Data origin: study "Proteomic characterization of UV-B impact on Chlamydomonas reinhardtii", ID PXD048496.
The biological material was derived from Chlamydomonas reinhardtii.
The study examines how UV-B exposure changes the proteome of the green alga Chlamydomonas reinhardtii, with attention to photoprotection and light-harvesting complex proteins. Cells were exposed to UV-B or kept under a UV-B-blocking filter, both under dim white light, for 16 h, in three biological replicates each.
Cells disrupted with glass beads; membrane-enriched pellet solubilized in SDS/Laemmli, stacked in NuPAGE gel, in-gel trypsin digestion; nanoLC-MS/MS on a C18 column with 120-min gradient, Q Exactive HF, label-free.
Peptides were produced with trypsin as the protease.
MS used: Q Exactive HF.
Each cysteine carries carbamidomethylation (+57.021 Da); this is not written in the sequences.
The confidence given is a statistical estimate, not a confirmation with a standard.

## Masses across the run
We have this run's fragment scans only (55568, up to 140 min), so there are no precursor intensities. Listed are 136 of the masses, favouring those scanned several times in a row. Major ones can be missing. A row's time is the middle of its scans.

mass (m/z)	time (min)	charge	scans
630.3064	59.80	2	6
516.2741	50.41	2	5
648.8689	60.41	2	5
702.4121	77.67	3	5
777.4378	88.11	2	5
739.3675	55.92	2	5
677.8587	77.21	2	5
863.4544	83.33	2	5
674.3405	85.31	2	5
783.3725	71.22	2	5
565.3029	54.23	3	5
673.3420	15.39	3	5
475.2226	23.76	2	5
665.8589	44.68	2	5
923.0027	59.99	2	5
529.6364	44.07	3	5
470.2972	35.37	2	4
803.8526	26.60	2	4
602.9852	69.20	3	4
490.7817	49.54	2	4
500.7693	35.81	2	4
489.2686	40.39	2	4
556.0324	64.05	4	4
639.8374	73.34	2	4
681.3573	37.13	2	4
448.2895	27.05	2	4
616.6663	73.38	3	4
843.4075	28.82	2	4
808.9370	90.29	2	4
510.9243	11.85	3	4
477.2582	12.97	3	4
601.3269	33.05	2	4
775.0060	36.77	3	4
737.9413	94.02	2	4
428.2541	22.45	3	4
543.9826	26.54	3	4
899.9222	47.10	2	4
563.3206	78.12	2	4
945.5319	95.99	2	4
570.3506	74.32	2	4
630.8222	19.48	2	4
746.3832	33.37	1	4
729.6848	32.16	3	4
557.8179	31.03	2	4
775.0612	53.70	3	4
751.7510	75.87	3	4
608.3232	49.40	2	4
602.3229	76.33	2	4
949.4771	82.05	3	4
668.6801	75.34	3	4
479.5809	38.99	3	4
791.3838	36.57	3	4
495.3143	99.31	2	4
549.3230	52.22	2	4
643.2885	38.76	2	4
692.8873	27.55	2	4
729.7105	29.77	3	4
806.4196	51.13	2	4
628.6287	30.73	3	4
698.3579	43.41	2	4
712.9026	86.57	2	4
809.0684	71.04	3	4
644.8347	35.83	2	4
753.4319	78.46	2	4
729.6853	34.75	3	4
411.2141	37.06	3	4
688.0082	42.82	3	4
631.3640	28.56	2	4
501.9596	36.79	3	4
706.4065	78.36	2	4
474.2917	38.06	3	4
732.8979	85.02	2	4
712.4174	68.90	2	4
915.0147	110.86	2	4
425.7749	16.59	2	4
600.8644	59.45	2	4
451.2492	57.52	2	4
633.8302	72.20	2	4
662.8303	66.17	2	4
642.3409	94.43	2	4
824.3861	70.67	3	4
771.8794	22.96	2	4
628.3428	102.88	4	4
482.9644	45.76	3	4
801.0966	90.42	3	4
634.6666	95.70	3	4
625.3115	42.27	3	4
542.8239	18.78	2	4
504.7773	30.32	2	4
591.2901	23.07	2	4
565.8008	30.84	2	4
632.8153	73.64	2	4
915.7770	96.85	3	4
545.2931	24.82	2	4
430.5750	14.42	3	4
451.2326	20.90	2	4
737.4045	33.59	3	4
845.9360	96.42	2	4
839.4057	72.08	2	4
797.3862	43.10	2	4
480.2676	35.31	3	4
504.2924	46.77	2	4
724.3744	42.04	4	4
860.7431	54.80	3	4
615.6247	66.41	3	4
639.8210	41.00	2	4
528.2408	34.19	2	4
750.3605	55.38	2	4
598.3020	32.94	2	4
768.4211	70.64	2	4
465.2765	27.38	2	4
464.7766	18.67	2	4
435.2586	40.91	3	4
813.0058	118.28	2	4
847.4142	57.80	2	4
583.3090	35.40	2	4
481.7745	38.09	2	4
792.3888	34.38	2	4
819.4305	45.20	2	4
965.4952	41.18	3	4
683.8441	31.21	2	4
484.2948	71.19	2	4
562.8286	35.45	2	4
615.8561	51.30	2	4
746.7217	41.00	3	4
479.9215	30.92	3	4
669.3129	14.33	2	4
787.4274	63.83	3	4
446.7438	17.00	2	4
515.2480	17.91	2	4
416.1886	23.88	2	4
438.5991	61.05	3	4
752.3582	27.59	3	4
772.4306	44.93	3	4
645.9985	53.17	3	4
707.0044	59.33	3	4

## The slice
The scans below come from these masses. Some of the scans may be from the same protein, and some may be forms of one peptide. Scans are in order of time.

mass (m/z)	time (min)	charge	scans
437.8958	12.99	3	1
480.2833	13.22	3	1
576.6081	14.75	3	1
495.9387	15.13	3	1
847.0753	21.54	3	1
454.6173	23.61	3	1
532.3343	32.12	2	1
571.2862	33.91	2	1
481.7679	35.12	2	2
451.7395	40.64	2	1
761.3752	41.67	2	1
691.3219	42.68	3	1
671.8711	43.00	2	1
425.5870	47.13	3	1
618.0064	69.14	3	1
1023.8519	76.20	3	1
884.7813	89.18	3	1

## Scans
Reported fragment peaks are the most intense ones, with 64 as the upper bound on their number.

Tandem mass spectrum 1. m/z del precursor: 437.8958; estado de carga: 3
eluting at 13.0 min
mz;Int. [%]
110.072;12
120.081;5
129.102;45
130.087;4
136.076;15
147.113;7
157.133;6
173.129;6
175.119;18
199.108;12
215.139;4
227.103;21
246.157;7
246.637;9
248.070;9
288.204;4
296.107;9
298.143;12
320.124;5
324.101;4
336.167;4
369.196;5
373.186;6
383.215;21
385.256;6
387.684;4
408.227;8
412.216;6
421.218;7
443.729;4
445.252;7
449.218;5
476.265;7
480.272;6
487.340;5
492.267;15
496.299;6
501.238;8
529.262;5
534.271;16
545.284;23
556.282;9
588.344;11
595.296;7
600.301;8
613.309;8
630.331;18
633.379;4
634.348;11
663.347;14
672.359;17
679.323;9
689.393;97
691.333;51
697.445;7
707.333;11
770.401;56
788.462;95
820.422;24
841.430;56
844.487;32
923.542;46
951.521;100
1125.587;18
Proposed sequence: ISCYVTVRGEK
Match confidence: very strong
From: Large ribosomal subunit protein uL5 (RPL11, P50881)
Marked peaks: 147.11 = y1 | 588.34 = y5 | 689.39 = y6 | 788.46 = y7 | 951.52 = y8 | 476.27 = y8^2 | 556.28 = y9^2 | 129.10 = y1-H2O | 130.09 = y1-NH3 | 672.36 = y6-NH3 | 173.13 = a2 | 136.08 = immonium Y

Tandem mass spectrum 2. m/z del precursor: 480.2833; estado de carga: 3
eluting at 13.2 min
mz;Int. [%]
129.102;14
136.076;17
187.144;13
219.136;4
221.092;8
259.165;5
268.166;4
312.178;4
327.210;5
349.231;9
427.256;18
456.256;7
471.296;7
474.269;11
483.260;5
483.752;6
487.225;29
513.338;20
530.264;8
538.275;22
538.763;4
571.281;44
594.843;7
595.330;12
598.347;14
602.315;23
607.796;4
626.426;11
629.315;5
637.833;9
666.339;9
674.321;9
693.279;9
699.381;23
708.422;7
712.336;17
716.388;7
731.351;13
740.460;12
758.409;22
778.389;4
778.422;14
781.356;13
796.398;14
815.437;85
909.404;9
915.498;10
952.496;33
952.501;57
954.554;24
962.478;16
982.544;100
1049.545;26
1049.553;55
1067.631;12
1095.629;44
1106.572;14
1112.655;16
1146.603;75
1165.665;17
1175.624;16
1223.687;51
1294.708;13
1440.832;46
Proposed sequence: RAVEDKNLGPLVK
Match confidence: strong
From: Uncharacterized protein (CHLRE_12g535950v5, A8IVJ7)
Marked peaks: 513.34 = y5 | 626.43 = y6 | 740.46 = y7 | 327.21 = b3 | 456.26 = b4 | 571.28 = b5 | 699.38 = b6 | 129.10 = y1-H2O | 796.40 = b7-NH3 | 483.26 = b9-H2O^2 | 483.75 = b9-NH3^2
Further peaks fit a co-eluting peptide: RRVEALQELQAK [z=3] - 716.39 = y6 | 982.54 = b8 | 1095.63 = b9 | 1223.69 = b10

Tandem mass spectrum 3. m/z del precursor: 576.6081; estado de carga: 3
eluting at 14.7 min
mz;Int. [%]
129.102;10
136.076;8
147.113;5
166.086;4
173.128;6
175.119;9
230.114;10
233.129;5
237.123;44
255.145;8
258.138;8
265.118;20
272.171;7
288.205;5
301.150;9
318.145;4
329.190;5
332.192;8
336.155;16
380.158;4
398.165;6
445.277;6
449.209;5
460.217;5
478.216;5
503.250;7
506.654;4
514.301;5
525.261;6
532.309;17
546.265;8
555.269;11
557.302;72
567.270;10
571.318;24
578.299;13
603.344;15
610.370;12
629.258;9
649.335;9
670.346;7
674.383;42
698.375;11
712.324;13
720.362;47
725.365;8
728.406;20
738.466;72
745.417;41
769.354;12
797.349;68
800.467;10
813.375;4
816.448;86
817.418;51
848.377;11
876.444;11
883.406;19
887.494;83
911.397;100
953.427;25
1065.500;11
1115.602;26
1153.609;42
Proposed sequence: DGGGDRAPANPYGEVPR
Match confidence: strong
From: NusG-like N-terminal domain-containing protein (CHLRE_06g284550v5, A0A2K3DPV0)
Marked peaks: 175.12 = y1 | 272.17 = y2 | 557.30 = y5 | 720.36 = y6 | 817.42 = y7 | 629.26 = b7 | 797.35 = b9 | 911.40 = b10 | 255.15 = y2-NH3 | 769.35 = a9 | 318.15 = int PYG | 136.08 = immonium Y

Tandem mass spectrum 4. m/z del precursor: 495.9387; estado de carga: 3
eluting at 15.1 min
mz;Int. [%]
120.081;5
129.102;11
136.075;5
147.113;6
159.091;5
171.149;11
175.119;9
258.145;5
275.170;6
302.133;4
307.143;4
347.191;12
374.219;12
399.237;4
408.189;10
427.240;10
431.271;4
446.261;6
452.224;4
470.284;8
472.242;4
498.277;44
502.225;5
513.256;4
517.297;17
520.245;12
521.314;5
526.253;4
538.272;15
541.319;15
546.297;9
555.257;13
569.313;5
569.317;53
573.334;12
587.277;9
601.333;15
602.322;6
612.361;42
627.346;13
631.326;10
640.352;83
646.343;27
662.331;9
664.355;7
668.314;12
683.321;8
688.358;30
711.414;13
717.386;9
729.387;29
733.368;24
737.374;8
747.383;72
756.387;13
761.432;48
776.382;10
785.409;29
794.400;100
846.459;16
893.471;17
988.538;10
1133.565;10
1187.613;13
Proposed sequence: RAGAAAAAVTEAVAEK
Match confidence: very strong
From: NusG-like N-terminal domain-containing protein (CHLRE_06g284550v5, A0A2K3DPV0)
Marked peaks: 147.11 = y1 | 347.19 = y3 | 446.26 = y4 | 517.30 = y5 | 646.34 = y6 | 747.38 = y7 | 846.46 = y8 | 988.54 = y10 | 601.33 = y13^2 | 427.24 = b5 | 498.28 = b6 | 569.32 = b7 | 640.35 = b8 | 129.10 = y1-H2O | 258.15 = y2-H2O | 729.39 = y7-H2O | 470.28 = a6 | 541.32 = a7 | 612.36 = a8 | 302.13 = int TEA
Further peaks fit a co-eluting peptide: KQESNLPDGEVLR [z=3] - 175.12 = y1 | 573.33 = y5 | 587.28 = b5 | 688.36 = y6 | 785.41 = y7

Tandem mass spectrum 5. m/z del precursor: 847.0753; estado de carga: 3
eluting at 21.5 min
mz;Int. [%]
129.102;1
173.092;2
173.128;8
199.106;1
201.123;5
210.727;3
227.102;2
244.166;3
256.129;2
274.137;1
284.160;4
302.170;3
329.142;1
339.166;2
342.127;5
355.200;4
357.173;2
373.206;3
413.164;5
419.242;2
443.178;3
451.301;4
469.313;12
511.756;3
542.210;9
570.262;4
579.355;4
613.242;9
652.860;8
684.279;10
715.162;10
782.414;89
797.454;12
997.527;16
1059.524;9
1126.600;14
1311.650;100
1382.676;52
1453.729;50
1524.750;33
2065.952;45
Proposed sequence: TVTATPEDAEAAAGGAEAEAEQPKPK
Match confidence: strong
From: NusG-like N-terminal domain-containing protein (CHLRE_06g284550v5, A0A2K3DPV0)
Marked peaks: 244.17 = y2 | 469.31 = y4 | 797.45 = y7 | 997.53 = y9 | 1311.65 = y13 | 1382.68 = y14 | 1453.73 = y15 | 1524.75 = y16 | 2065.95 = y21 | 201.12 = b2 | 302.17 = b3 | 373.21 = b4 | 129.10 = y1-H2O | 451.30 = y4-H2O | 284.16 = b3-H2O | 355.20 = b4-H2O | 173.13 = a2 | 173.09 = int TA | 199.11 = int TP | 227.10 = int PE | 256.13 = int TAT-H2O | 274.14 = int TAT | 329.14 = int AEQ | 342.13 = int PED | 413.16 = int PEDA | 443.18 = int TPED | 542.21 = int PEDAE | 613.24 = int PEDAEA

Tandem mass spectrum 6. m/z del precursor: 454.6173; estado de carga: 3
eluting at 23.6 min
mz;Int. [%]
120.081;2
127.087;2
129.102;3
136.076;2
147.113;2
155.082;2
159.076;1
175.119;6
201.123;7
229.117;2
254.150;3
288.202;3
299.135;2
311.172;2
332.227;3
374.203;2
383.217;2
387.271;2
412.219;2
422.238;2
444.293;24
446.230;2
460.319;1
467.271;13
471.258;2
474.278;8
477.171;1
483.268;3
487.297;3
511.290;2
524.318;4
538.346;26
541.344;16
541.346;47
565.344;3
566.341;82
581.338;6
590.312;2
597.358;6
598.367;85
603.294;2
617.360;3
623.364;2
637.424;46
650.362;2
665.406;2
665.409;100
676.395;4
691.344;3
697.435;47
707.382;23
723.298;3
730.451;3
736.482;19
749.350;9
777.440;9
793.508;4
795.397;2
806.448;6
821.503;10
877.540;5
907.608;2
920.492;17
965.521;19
Proposed sequence: AARPAVVVGPGVLR
Match confidence: very strong
From: Uncharacterized protein (CHLRE_12g535950v5, A8IVJ7)
Marked peaks: 175.12 = y1 | 288.20 = y2 | 387.27 = y3 | 444.29 = y4 | 541.35 = y5 | 598.37 = y6 | 697.44 = y7 | 467.27 = b5 | 566.34 = b6 | 665.41 = b7 | 821.50 = b9 | 524.32 = y5-NH3 | 581.34 = y6-NH3 | 538.35 = a6 | 793.51 = a9 | 127.09 = int GP-CO | 155.08 = int GP | 254.15 = int VGP | 311.17 = int VGPG

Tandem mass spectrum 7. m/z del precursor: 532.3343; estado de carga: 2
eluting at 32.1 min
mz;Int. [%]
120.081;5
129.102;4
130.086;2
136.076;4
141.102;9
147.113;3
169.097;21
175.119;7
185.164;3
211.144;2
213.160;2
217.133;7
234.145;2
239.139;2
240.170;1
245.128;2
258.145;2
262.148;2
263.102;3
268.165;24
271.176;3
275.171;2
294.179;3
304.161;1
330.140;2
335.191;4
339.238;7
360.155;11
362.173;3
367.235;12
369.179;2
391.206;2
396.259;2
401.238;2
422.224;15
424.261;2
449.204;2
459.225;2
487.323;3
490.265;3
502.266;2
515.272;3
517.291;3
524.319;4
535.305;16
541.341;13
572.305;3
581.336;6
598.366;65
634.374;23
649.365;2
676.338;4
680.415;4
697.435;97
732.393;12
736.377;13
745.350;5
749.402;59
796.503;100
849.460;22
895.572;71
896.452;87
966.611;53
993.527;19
Against scan 6, the neutral mass is about 298.18 Da lighter. Shared peaks include that scan's y1, y5, y6 and y7. Shifted by that mass: scan 6's b5 to 169.10 (b2 here), b6 to 268.17 (b3 here), b7 to 367.24 (b4 here).
Proposed sequence: PAVVVGPGVLR
Match confidence: very strong
From: Uncharacterized protein (CHLRE_12g535950v5, A8IVJ7)
Marked peaks: 175.12 = y1 | 541.34 = y5 | 271.18 = y5^2 | 598.37 = y6 | 697.44 = y7 | 796.50 = y8 | 895.57 = y9 | 966.61 = y10 | 169.10 = b2 | 268.17 = b3 | 367.24 = b4 | 524.32 = y5-NH3 | 581.34 = y6-NH3 | 141.10 = a2 | 240.17 = a3 | 339.24 = a4 | 185.16 = int VL-CO | 213.16 = int VL

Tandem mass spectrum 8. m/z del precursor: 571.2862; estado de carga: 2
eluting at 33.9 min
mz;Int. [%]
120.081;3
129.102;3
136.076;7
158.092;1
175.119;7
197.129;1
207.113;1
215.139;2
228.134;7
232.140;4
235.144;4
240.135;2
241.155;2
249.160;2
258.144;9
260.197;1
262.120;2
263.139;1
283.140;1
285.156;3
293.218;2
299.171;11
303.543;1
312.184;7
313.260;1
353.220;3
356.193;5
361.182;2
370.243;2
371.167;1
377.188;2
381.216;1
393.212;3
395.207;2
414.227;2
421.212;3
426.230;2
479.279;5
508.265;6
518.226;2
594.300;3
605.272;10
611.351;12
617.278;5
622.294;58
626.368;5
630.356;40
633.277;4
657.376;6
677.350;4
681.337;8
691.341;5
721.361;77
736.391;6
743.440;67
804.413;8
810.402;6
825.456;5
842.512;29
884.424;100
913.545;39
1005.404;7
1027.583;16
Proposed sequence: SGLYVNFEGR
Match confidence: very strong
From: Uncharacterized protein (CHLRE_12g535950v5, A8IVJ7)
Marked peaks: 175.12 = y1 | 232.14 = y2 | 361.18 = y3 | 622.29 = y5 | 721.36 = y6 | 884.42 = y7 | 258.14 = b3 | 421.21 = b4 | 158.09 = y1-NH3 | 605.27 = y5-NH3 | 240.14 = b3-H2O | 393.21 = a4 | 235.14 = int YV-CO | 262.12 = int NF | 263.14 = int YV | 120.08 = immonium F | 136.08 = immonium Y
Further peaks fit a co-eluting peptide: INAVLGSLPTR [z=2] - 228.13 = b2 | 299.17 = b3 | 630.36 = y6 | 743.44 = y7 | 842.51 = y8 | 913.55 = y9 | 1027.58 = y10

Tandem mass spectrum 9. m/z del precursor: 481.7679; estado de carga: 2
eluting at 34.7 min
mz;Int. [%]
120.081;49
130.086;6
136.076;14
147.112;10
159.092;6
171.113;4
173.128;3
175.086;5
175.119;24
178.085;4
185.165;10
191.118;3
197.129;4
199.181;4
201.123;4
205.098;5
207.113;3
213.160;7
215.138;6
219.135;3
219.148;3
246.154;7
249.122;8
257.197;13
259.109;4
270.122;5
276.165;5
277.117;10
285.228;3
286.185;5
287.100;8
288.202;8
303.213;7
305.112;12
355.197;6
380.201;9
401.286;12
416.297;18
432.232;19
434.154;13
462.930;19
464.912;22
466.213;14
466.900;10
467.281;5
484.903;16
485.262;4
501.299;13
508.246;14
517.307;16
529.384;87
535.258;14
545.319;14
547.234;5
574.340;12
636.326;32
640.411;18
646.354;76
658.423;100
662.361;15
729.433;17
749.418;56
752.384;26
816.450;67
Proposed sequence: [+27.9949]-EFELIRK
Match confidence: moderate
From: Large ribosomal subunit protein uL5 (RPL11, P50881), if the peptide is right
Marked peaks: 147.11 = y1 | 303.21 = y2 | 416.30 = y3 | 529.38 = y4 | 658.42 = y5 | 305.11 = b2 | 434.15 = b3 | 547.23 = b4 | 130.09 = y1-NH3 | 286.19 = y2-NH3 | 640.41 = y5-H2O | 287.10 = b2-H2O | 277.12 = a2 | 120.08 = immonium F

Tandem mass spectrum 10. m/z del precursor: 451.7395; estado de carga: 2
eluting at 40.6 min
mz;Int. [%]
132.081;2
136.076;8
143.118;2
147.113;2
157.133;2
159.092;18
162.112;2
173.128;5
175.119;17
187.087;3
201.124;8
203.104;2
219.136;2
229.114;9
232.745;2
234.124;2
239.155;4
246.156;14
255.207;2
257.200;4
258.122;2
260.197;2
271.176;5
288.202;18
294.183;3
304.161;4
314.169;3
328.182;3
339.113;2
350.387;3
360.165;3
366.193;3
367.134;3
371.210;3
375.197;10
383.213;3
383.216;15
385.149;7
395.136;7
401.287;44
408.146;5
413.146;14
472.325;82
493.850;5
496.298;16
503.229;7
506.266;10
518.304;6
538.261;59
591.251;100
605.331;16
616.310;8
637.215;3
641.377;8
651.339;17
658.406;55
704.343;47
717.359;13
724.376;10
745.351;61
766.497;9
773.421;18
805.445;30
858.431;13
Proposed sequence: EDWAILR
Match confidence: very strong
From: Uncharacterized protein (CHLRE_12g535950v5, A8IVJ7)
Marked peaks: 175.12 = y1 | 288.20 = y2 | 401.29 = y3 | 472.33 = y4 | 658.41 = y5 | 773.42 = y6 | 271.18 = y2-NH3 | 641.38 = y5-NH3 | 413.15 = b3-H2O | 371.21 = int WAI | 159.09 = immonium W

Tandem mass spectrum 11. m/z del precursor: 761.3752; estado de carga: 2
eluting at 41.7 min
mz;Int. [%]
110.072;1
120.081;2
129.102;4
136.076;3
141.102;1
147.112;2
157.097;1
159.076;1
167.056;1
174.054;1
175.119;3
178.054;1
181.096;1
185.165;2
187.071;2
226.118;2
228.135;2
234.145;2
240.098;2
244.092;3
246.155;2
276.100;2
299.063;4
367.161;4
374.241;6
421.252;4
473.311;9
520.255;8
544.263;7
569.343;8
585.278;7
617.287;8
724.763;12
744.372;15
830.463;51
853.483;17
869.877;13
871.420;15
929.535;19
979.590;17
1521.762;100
Proposed sequence: GEQDYVLEDVGAVK
Match confidence: strong
From: NusG-like N-terminal domain-containing protein (CHLRE_06g284550v5, A0A2K3DPV0)
Marked peaks: 147.11 = y1 | 374.24 = y4 | 473.31 = y5 | 830.46 = y8 | 929.54 = y9 | 187.07 = b2 | 129.10 = y1-H2O | 159.08 = a2 | 228.14 = int VGA | 136.08 = immonium Y

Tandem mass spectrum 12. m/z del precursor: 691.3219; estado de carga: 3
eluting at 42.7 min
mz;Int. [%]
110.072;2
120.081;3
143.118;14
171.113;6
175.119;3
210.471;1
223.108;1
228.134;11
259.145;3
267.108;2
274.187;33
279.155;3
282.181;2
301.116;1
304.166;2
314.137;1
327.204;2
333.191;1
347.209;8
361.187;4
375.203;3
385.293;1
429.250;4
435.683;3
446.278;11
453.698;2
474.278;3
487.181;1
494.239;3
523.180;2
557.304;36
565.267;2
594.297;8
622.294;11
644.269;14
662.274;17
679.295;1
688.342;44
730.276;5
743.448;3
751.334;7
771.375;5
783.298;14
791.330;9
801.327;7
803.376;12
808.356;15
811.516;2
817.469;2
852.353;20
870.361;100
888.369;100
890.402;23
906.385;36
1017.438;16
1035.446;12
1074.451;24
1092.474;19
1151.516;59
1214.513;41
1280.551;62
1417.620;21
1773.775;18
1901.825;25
Proposed sequence: GLGAGDLAHEGGFSDMPADVR
Match confidence: very strong
From: Uncharacterized protein (CHLRE_12g535950v5, A8IVJ7)
Marked peaks: 175.12 = y1 | 274.19 = y2 | 557.30 = y5 | 279.16 = y5^2 | 688.34 = y6 | 803.38 = y7 | 890.40 = y8 | 1151.52 = y11 | 1280.55 = y12 | 1417.62 = y13 | 1773.78 = y17 | 1901.83 = y19 | 171.11 = b2 | 228.13 = b3 | 143.12 = a2 | 267.11 = int HE | 301.12 = int GAGD | 110.07 = immonium H | 120.08 = immonium F

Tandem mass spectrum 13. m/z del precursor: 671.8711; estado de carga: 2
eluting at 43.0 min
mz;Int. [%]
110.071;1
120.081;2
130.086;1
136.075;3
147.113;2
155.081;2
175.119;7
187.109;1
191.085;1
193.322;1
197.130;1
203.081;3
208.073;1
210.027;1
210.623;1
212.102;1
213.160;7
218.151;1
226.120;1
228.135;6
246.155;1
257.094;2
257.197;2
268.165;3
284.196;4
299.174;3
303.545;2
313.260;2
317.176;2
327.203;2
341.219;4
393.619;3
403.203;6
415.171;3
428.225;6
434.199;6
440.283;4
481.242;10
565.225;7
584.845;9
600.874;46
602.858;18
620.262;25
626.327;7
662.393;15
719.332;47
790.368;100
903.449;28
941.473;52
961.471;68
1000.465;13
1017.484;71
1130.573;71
Proposed sequence: LVLNIAVGESGDR
Match confidence: very strong
From: a variant or close relative of Large ribosomal subunit protein uL5 (RPL11, P50881)
Marked peaks: 175.12 = y1 | 434.20 = y4 | 620.26 = y6 | 719.33 = y7 | 790.37 = y8 | 903.45 = y9 | 1017.48 = y10 | 1130.57 = y11 | 213.16 = b2 | 440.28 = b4 | 1000.47 = y10-NH3 | 228.14 = int LN | 284.20 = int IAV | 327.20 = int VLN | 341.22 = int LNI

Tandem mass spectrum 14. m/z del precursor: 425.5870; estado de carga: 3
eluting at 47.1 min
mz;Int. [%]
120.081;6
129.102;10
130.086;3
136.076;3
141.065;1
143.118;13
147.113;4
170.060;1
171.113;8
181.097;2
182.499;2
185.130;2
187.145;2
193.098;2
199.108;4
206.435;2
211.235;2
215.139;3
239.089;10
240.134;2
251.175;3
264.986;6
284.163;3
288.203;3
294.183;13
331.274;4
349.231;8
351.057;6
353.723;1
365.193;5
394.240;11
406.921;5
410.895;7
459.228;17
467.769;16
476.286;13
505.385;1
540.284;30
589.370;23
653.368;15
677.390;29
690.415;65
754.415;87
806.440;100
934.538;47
Proposed sequence: GLAVKEFELIR
Match confidence: very strong
From: Large ribosomal subunit protein uL5 (RPL11, P50881)
Marked peaks: 288.20 = y2 | 806.44 = y6 | 934.54 = y7 | 467.77 = y7^2 | 171.11 = b2 | 143.12 = a2 | 120.08 = immonium F

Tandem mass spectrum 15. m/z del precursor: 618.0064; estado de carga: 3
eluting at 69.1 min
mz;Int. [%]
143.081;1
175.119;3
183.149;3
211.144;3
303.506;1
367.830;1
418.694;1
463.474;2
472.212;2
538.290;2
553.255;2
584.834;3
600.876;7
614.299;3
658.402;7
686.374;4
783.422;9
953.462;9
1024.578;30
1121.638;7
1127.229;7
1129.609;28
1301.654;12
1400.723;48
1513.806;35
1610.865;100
Proposed sequence: AAVPLVGDAREDWAILR
Match confidence: very strong
From: Uncharacterized protein (CHLRE_12g535950v5, A8IVJ7)
Marked peaks: 175.12 = y1 | 658.40 = y5 | 1129.61 = y9 | 1301.65 = y11 | 1400.72 = y12 | 1513.81 = y13 | 1610.87 = y14 | 143.08 = b2 | 183.15 = int PL-CO | 211.14 = int PL | 472.21 = int DARE

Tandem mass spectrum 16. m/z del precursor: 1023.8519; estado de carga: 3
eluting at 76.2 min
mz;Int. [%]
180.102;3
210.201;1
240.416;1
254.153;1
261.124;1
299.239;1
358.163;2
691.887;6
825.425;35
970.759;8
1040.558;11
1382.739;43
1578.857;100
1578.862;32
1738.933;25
Proposed sequence: LM[+15.9949]GSELSGNVVDLCPVGALTSKPYAFTAR
Match confidence: weak
From: Uncharacterized protein (CHLRE_12g535950v5, A8IVJ7), if the peptide is right
Marked peaks: 825.43 = y7 | 1040.56 = y9 | 1382.74 = y13 | 691.89 = y13^2 | 1578.86 = y15 | 261.12 = b2

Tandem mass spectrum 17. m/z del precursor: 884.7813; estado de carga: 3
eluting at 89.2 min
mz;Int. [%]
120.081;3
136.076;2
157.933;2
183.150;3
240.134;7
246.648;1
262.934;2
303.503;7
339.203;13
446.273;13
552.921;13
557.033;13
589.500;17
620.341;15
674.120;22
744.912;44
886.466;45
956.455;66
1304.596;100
Proposed sequence: AAPLQPSAPLTSTISNFYMTDAISR
Match confidence: weak
From: Uncharacterized protein (CHLRE_12g535950v5, A8IVJ7), if the peptide is right
Marked peaks: 446.27 = y4 | 956.46 = y8 | 1304.60 = y11 | 240.13 = b3 | 339.20 = int PLQ | 120.08 = immonium F | 136.08 = immonium Y

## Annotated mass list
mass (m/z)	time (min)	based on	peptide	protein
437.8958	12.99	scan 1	ISCYVTVRGEK	RPL11
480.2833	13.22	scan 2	RAVEDKNLGPLVK	Uncharacterized protein (A8IVJ7)
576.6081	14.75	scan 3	DGGGDRAPANPYGEVPR	NusG-like N-terminal domain-containing protein (A0A2K3DPV0)
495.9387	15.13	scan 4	RAGAAAAAVTEAVAEK	NusG-like N-terminal domain-containing protein (A0A2K3DPV0)
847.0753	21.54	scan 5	TVTATPEDAEAAAGGAEAEAEQPKPK	NusG-like N-terminal domain-containing protein (A0A2K3DPV0)
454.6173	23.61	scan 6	AARPAVVVGPGVLR	Uncharacterized protein (A8IVJ7)
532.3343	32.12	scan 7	PAVVVGPGVLR	Uncharacterized protein (A8IVJ7)
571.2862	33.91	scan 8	SGLYVNFEGR	Uncharacterized protein (A8IVJ7)
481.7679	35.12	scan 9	[+27.9949]-EFELIRK (uncertain)	RPL11, if the peptide is right
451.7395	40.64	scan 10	EDWAILR	Uncharacterized protein (A8IVJ7)
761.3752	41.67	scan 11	GEQDYVLEDVGAVK	NusG-like N-terminal domain-containing protein (A0A2K3DPV0)
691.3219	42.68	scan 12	GLGAGDLAHEGGFSDMPADVR	Uncharacterized protein (A8IVJ7)
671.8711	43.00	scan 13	LVLNIAVGESGDR	a variant or close relative of RPL11
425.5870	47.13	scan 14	GLAVKEFELIR	RPL11
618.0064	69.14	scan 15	AAVPLVGDAREDWAILR	Uncharacterized protein (A8IVJ7)
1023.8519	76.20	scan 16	LM[+15.9949]GSELSGNVVDLCPVGALTSKPYAFTAR (uncertain)	Uncharacterized protein (A8IVJ7), if the peptide is right
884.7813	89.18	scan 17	AAPLQPSAPLTSTISNFYMTDAISR (uncertain)	Uncharacterized protein (A8IVJ7), if the peptide is right

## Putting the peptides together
- Scans 1, 13 and 14: 3 peptides of Large ribosomal subunit protein uL5 (RPL11, P50881) or of its close relatives. Scan 9 may belong here too.
- Scans 2, 6, 7, 8, 10, 12 and 15: 7 peptides of Uncharacterized protein (CHLRE_12g535950v5, A8IVJ7). These scans cover residues 177-189, 378-398, 484-497, 607-616 and 622-638 of its 733 residues. Scans 16 and 17 may belong here too.
- Scans 3, 4, 5 and 11: 4 peptides of NusG-like N-terminal domain-containing protein (CHLRE_06g284550v5, A0A2K3DPV0). These scans cover residues 117-142, 250-265, 394-407 and 621-637 of its 1093 residues.